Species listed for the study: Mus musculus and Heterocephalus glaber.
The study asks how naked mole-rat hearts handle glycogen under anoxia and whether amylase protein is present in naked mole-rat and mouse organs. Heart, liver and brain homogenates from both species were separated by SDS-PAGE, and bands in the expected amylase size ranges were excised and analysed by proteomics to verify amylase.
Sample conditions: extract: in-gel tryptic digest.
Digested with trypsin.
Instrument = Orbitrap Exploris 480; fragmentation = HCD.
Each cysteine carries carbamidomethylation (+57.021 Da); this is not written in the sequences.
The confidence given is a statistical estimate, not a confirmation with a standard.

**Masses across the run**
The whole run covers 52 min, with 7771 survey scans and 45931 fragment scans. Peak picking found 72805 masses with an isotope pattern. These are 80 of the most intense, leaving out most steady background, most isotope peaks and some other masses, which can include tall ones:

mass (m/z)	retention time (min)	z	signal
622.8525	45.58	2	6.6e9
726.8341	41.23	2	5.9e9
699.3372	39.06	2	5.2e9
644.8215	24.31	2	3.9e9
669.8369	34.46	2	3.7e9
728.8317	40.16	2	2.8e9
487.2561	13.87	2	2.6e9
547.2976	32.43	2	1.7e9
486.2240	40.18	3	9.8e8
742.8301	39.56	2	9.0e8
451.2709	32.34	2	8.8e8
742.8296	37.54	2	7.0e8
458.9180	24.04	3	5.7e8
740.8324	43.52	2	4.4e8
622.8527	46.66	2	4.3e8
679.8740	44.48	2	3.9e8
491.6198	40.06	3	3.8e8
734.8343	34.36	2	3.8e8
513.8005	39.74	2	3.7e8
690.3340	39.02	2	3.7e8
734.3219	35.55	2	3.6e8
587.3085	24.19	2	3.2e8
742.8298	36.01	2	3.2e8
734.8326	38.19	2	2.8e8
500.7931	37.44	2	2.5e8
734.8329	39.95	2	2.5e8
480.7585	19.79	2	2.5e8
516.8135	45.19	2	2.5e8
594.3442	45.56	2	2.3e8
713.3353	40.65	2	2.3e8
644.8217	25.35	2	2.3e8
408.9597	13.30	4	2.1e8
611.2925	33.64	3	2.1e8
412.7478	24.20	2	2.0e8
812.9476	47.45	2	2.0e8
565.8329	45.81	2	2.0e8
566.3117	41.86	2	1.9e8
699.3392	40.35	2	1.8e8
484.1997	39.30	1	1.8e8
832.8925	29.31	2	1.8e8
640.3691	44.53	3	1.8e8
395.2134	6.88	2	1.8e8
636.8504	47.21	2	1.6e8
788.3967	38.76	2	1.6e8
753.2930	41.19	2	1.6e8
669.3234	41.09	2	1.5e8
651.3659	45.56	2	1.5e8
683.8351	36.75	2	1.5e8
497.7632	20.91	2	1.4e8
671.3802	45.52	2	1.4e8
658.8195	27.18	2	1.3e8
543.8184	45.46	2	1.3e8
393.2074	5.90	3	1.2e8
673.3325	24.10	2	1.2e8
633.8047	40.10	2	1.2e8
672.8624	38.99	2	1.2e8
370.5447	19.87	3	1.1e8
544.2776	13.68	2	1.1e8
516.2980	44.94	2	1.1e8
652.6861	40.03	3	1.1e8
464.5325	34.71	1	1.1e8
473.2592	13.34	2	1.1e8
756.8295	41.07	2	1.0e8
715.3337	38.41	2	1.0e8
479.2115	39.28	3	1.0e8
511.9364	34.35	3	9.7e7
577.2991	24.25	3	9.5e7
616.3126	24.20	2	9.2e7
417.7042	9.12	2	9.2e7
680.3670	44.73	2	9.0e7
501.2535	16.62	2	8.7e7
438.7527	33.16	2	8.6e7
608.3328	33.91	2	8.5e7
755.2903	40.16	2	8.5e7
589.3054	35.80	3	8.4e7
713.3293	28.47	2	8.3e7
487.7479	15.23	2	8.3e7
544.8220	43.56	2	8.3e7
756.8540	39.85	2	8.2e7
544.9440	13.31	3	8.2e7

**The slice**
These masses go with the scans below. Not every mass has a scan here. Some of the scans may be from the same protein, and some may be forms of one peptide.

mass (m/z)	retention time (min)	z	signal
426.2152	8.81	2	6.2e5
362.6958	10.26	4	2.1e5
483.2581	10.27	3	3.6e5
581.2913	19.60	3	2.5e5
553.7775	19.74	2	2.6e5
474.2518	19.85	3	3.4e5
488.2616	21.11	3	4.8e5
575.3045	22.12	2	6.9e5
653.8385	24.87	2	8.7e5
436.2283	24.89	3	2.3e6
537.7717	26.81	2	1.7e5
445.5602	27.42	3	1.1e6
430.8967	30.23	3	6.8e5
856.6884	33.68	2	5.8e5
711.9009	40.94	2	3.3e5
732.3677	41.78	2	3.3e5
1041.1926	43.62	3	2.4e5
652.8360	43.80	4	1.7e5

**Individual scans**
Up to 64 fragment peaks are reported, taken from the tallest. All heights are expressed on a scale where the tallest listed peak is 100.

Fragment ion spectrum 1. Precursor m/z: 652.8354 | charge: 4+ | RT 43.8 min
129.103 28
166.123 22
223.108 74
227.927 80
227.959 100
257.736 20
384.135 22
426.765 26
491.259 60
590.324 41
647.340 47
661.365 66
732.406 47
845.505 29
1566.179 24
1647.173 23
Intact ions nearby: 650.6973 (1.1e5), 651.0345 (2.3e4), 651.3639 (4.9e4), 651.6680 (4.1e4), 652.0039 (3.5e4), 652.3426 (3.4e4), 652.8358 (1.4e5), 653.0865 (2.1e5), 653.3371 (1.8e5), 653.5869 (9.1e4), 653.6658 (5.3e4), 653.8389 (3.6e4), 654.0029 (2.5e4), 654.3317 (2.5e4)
Annotated peaks: {"491.26": "y4", "590.32": "y5", "661.37": "y6", "732.41": "y7", "223.11": "a2"}
Suggested sequence: SYENQKPPFDAKNPFLAAVTTNR - possible, 60%
From: NADPH--cytochrome P450 reductase (Por, P37040, Mus musculus), if the peptide is right

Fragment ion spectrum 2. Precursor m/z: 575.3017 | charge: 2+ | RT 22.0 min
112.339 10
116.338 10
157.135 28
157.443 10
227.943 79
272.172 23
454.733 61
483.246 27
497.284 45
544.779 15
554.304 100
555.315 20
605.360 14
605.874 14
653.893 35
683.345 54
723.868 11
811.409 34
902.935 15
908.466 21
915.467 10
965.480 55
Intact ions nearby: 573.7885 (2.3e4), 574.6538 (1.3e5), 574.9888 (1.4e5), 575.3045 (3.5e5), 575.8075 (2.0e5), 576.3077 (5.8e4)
Annotated peaks: {"272.17": "y2", "497.28": "y5", "554.30": "y6", "683.35": "y7", "811.41": "y8", "908.47": "y9", "454.73": "y9²⁺", "965.48": "y10", "483.25": "y10²⁺", "157.14": "a2"}
Suggested sequence: ALGPQEGPGAPR - probable, 90%
From: Muscular LMNA-interacting protein isoform X1 (Mlip, A0AAX6S2D4, Heterocephalus glaber)

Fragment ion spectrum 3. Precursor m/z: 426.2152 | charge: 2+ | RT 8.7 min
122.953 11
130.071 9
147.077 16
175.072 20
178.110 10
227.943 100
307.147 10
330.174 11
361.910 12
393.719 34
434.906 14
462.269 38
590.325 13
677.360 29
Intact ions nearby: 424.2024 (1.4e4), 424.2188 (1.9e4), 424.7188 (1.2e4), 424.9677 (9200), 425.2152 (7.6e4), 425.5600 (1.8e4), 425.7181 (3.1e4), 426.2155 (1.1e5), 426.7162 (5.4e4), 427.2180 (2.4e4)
Annotated peaks: {"462.27": "y4", "590.33": "y5", "677.36": "y6", "175.07": "b2", "330.17": "y6-H2O²⁺", "147.08": "a2"}
Suggested sequence: SSSQSLSR - probable, 90%
From: Muscular LMNA-interacting protein isoform X1 (Mlip, A0AAX6S2D4, Heterocephalus glaber)

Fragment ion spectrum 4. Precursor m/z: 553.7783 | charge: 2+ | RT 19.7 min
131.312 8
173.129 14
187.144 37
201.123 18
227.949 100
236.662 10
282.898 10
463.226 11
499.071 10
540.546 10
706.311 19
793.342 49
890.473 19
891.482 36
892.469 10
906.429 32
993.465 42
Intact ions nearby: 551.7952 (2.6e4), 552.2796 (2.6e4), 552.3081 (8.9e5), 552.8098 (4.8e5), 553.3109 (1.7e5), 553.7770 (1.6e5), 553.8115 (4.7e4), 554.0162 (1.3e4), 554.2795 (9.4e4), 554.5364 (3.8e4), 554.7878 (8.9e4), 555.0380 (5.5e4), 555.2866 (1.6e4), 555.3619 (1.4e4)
Annotated peaks: {"463.23": "y4", "706.31": "y6", "793.34": "y7", "906.43": "y8", "993.47": "y9", "201.12": "b2", "173.13": "a2"}
Suggested sequence: ISLSNESSNR - confident, 99%
From: Alpha-1,4 glucan phosphorylase (GW7_00231, G5BLN4, Heterocephalus glaber)

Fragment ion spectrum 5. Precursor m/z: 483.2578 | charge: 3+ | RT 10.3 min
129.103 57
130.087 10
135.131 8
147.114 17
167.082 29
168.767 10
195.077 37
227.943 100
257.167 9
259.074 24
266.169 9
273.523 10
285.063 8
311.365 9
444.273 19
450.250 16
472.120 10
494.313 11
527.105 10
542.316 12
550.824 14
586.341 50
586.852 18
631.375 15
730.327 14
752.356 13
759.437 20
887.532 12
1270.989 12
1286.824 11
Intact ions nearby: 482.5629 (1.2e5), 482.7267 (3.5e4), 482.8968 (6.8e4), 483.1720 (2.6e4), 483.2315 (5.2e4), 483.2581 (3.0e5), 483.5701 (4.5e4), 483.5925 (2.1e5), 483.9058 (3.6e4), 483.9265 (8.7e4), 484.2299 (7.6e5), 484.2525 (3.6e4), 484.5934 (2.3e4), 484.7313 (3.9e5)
Annotated peaks: {"147.11": "y1", "631.38": "y5", "759.44": "y6", "887.53": "y7", "444.27": "y7²⁺", "550.82": "y9²⁺", "586.34": "y10²⁺", "129.10": "y1-H2O", "130.09": "y1-NH3", "542.32": "y9-NH3²⁺", "259.07": "b2-H2O"}
Suggested sequence: EM[Oxidation]ANVKQENKLK - confident, 99%
From: Alpha-1,4 glucan phosphorylase (GW7_00231, G5BLN4, Heterocephalus glaber)

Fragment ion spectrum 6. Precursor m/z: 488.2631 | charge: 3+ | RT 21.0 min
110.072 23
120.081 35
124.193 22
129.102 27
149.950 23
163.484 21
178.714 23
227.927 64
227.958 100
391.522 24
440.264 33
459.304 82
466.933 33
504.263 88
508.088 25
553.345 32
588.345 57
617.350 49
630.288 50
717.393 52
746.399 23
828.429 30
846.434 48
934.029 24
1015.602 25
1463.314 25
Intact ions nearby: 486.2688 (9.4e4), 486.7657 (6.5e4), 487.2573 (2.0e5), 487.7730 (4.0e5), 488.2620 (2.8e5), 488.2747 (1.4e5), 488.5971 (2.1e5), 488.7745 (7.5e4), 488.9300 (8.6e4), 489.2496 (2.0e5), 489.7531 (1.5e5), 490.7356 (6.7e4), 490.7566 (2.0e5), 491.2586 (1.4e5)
Annotated peaks: {"459.30": "y4", "588.35": "y5", "717.39": "y6", "846.43": "y7", "504.26": "b4", "617.35": "b5", "746.40": "b6", "828.43": "y7-H2O", "440.26": "b4-CH4SO", "553.35": "b5-CH4SO", "466.93": "p-CH4SO³⁺"}
Suggested sequence: RM[Oxidation]SLIEEEGVKR - probable, 90%
From: Alpha-1,4 glucan phosphorylase (GW7_00231, G5BLN4, Heterocephalus glaber)

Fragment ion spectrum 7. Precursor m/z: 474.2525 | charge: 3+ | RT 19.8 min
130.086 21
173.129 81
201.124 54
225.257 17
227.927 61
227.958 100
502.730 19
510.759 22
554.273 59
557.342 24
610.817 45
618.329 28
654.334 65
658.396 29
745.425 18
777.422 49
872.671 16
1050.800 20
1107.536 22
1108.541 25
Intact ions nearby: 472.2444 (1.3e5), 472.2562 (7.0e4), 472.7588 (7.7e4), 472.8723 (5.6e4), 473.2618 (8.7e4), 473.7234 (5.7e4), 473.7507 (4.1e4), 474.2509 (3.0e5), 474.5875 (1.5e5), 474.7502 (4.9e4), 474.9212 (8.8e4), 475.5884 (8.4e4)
Compared with scan 4, the neutral mass is about 314.19 Da heavier. The peaks in common include that scan's b2. Moved by the same mass: that scan's y4 to 777.42 (y7 here), y7 to 1107.54 (y10 here).
Annotated peaks: {"777.42": "y7", "510.76": "y9²⁺", "1107.54": "y10", "554.27": "y10²⁺", "610.82": "y11²⁺", "654.33": "y12²⁺", "201.12": "b2", "130.09": "y1-NH3", "173.13": "a2", "1108.54": "y10 M+1"}
Suggested sequence: ISLSNESSNRVSK - probable, 90%
From: Alpha-1,4 glucan phosphorylase (GW7_00231, G5BLN4, Heterocephalus glaber)

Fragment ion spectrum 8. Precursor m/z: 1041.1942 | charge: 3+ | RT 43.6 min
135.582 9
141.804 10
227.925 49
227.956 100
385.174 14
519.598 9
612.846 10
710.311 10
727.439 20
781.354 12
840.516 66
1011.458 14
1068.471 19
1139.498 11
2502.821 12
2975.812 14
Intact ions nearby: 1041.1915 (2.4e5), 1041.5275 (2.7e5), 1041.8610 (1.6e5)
Annotated peaks: {"710.31": "y7", "781.35": "y8", "1011.46": "y10", "1068.47": "y11", "1139.50": "y12", "727.44": "b7", "840.52": "b8", "612.85": "b12²⁺", "385.17": "int PATD"}
Suggested sequence: VSLAEKVIPATDLSEQISTAGTEASGTGNM[Oxidation]K - probable, 90%
From: Alpha-1,4 glucan phosphorylase (GW7_00231, G5BLN4, Heterocephalus glaber)

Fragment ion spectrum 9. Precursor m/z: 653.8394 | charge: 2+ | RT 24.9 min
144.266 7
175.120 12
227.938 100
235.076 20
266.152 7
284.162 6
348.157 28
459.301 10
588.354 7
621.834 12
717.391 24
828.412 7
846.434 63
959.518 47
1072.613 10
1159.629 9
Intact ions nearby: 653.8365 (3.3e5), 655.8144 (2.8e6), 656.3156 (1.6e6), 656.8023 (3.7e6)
Against scan 6, the neutral mass is about 156.10 Da lighter. Shared peaks include scan 6's y4, y5, y6 and y7. Shifted by that mass: that scan's b4 to 348.16 (b3 here).
Annotated peaks: {"175.12": "y1", "459.30": "y4", "588.35": "y5", "717.39": "y6", "846.43": "y7", "959.52": "y8", "1072.61": "y9", "1159.63": "y10", "235.08": "b2", "348.16": "b3", "828.41": "y7-H2O", "284.16": "b3-CH4SO"}
Suggested sequence: M[Oxidation]SLIEEEGVKR - confident, 99%
From: Alpha-1,4 glucan phosphorylase (GW7_00231, G5BLN4, Heterocephalus glaber)

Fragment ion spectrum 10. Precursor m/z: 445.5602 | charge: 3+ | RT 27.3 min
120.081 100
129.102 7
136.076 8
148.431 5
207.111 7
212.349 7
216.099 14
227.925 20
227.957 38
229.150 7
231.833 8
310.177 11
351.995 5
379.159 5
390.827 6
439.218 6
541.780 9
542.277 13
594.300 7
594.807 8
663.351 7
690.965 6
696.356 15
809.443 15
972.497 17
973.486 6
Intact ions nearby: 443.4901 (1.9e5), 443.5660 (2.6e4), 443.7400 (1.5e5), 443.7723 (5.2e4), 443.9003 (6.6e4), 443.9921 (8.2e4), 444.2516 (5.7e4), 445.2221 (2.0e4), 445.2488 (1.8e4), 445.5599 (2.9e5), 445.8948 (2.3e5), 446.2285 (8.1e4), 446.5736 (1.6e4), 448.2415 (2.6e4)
Annotated peaks: {"310.18": "y2", "439.22": "y3", "696.36": "y5", "809.44": "y6", "972.50": "y7", "594.30": "y9²⁺", "129.10": "y1-H2O", "541.78": "y8-H2O²⁺", "542.28": "y8-NH3²⁺", "207.11": "a2", "216.10": "int SQ", "379.16": "int SQY", "120.08": "immonium F", "136.08": "immonium Y", "594.81": "y9²⁺ M+1"}
Suggested sequence: FSQYLEKEYK - confident, 99%
From: Alpha-1,4 glucan phosphorylase (GW7_00231, G5BLN4, Heterocephalus glaber)

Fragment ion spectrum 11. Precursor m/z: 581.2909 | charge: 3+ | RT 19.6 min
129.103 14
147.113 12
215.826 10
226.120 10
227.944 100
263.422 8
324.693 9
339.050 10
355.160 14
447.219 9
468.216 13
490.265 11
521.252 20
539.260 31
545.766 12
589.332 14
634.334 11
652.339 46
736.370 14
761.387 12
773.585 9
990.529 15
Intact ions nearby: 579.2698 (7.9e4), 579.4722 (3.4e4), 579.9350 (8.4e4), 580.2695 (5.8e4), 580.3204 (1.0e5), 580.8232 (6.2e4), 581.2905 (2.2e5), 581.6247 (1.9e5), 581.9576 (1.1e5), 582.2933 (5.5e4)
Annotated peaks: {"147.11": "y1", "490.27": "y4", "589.33": "y5", "736.37": "y6", "545.77": "y9²⁺", "539.26": "b6", "652.34": "b7", "129.10": "y1-H2O", "521.25": "b6-H2O", "634.33": "b7-H2O", "226.12": "int PQ", "355.16": "int PQE"}
Suggested sequence: AASHTAIPQEM[Oxidation]VSQQK - probable, 90%
From: Muscular LMNA-interacting protein isoform X1 (Mlip, A0AAX6S2D4, Heterocephalus glaber)

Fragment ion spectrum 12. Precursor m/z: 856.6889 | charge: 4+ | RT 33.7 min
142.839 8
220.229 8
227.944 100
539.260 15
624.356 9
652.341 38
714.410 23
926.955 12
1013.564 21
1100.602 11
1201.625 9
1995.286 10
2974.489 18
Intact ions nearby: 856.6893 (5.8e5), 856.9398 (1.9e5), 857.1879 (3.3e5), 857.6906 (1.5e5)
Annotated peaks: {"714.41": "y7", "1013.56": "y10", "1100.60": "y11", "1201.63": "y12", "539.26": "b6", "652.34": "b7"}
Suggested sequence: AASHTAIPQEM[Oxidation]VSQQKQEQLTSPTTPAQLASK picked at isotope +1 - possible, 55%
From: Muscular LMNA-interacting protein isoform X1 (Mlip, A0AAX6S2D4, Heterocephalus glaber), if the peptide is right

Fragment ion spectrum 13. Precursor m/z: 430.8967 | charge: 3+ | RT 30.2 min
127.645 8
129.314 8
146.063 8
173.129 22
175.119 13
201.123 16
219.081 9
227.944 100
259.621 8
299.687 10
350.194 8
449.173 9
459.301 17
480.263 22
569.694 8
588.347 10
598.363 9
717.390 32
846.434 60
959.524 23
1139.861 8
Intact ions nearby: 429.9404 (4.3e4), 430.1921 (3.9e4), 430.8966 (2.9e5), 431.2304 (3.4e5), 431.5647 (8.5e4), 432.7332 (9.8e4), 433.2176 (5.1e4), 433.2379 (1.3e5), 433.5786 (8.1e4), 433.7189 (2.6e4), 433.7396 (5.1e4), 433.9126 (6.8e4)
Against scan 9, the neutral mass is about 16.00 Da lighter. Recurring here: scan 9's y1, y4, y5, y6, y7 and y8. Moved by the same mass: scan 9's b2 to 219.08.
Annotated peaks: {"175.12": "y1", "459.30": "y4", "588.35": "y5", "717.39": "y6", "846.43": "y7", "959.52": "y8", "480.26": "y8²⁺", "219.08": "b2", "350.19": "y6-H2O²⁺", "173.13": "int SL-CO", "201.12": "int SL"}
Suggested sequence: MSLIEEEGVKR - confident, 99%
From: Alpha-1,4 glucan phosphorylase (GW7_00231, G5BLN4, Heterocephalus glaber)

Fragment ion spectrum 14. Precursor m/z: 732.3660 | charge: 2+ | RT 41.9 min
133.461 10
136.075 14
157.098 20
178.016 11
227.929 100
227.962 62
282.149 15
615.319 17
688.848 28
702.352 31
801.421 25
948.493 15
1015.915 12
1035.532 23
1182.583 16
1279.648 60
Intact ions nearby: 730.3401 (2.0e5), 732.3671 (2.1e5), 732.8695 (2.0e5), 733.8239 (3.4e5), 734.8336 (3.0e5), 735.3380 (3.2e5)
Annotated peaks: {"615.32": "y5", "702.35": "y6", "801.42": "y7", "948.49": "y8", "1035.53": "y9", "1182.58": "y10", "1279.65": "y11", "688.85": "y12²⁺", "282.15": "b3", "157.10": "a2"}
Suggested sequence: SPPFSFVSPTNQR - confident, 99%
From: Muscular LMNA-interacting protein isoform X1 (Mlip, A0AAX6S2D4, Heterocephalus glaber)

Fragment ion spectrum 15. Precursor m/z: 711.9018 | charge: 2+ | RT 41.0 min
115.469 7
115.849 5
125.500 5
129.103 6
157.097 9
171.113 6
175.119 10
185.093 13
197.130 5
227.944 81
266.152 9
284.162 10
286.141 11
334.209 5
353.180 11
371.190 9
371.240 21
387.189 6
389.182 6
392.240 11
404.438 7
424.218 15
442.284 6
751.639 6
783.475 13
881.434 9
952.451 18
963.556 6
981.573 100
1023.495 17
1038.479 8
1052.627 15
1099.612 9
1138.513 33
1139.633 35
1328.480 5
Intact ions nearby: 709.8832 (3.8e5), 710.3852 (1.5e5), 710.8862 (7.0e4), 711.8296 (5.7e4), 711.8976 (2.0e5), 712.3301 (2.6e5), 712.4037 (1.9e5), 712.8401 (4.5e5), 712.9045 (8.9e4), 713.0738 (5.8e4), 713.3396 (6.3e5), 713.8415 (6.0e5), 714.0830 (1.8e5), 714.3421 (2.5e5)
Annotated peaks: {"175.12": "y1", "783.48": "y7", "392.24": "y7²⁺", "981.57": "y9", "1052.63": "y10", "1139.63": "y11", "185.09": "b2", "284.16": "b3", "371.19": "b4", "371.24": "y3-H2O", "963.56": "y9-H2O", "266.15": "b3-H2O", "353.18": "b4-H2O", "424.22": "b5-H2O", "157.10": "a2", "197.13": "int PV"}
Suggested sequence: SPVSAPTPPISLTR - probable, 90%
From: Muscular LMNA-interacting protein isoform X1 (Mlip, A0AAX6S2D4, Heterocephalus glaber)

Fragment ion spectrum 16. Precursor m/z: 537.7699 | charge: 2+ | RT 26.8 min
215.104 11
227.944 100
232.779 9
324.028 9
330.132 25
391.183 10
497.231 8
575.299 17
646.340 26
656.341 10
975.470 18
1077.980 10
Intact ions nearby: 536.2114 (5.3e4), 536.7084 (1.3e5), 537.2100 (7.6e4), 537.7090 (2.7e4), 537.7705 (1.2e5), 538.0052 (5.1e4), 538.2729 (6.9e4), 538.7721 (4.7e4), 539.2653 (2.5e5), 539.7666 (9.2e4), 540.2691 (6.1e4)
Annotated peaks: {"391.18": "y3", "575.30": "y5", "646.34": "y6", "975.47": "y9", "215.10": "b2", "330.13": "b3"}
Suggested sequence: VDDVAALDEK - confident, 99%
From: Alpha-1,4 glucan phosphorylase (GW7_00231, G5BLN4, Heterocephalus glaber)

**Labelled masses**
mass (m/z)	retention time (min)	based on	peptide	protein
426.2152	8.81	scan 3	SSSQSLSR	Mlip
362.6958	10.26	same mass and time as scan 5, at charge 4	EM[Oxidation]ANVKQENKLK	Alpha-1,4 glucan phosphorylase (G5BLN4)
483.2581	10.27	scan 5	EM[Oxidation]ANVKQENKLK	Alpha-1,4 glucan phosphorylase (G5BLN4)
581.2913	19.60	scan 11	AASHTAIPQEM[Oxidation]VSQQK	Mlip
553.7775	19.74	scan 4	ISLSNESSNR	Alpha-1,4 glucan phosphorylase (G5BLN4)
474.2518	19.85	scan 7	ISLSNESSNRVSK	Alpha-1,4 glucan phosphorylase (G5BLN4)
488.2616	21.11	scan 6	RM[Oxidation]SLIEEEGVKR	Alpha-1,4 glucan phosphorylase (G5BLN4)
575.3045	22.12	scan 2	ALGPQEGPGAPR	Mlip
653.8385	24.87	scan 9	M[Oxidation]SLIEEEGVKR	Alpha-1,4 glucan phosphorylase (G5BLN4)
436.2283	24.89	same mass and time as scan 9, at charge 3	M[Oxidation]SLIEEEGVKR	Alpha-1,4 glucan phosphorylase (G5BLN4)
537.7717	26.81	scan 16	VDDVAALDEK	Alpha-1,4 glucan phosphorylase (G5BLN4)
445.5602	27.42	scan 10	FSQYLEKEYK	Alpha-1,4 glucan phosphorylase (G5BLN4)
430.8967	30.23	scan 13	MSLIEEEGVKR	Alpha-1,4 glucan phosphorylase (G5BLN4)
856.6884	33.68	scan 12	AASHTAIPQEM[Oxidation]VSQQKQEQLTSPTTPAQLASK picked at isotope +1 (uncertain)	Mlip, if the peptide is right
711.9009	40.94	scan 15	SPVSAPTPPISLTR	Mlip
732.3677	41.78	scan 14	SPPFSFVSPTNQR	Mlip
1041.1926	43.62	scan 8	VSLAEKVIPATDLSEQISTAGTEASGTGNM[Oxidation]K	Alpha-1,4 glucan phosphorylase (G5BLN4)
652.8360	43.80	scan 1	SYENQKPPFDAKNPFLAAVTTNR (uncertain)	Por, if the peptide is right

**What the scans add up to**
- Scans 2, 3, 11, 14 and 15: 5 peptides of Muscular LMNA-interacting protein isoform X1 (Mlip, A0AAX6S2D4, Heterocephalus glaber). These scans cover residues 187-202, 219-231, 296-307, 353-360 and 655-668 of its 877 residues. Scan 12 may belong here too.
- Scans 4, 5, 6, 7, 8, 9, 10, 13 and 16: 8 peptides of Alpha-1,4 glucan phosphorylase (GW7_00231, G5BLN4, Heterocephalus glaber). These scans cover residues 433-444, 539-560, 656-686, 721-730 and 840-852 of its 858 residues.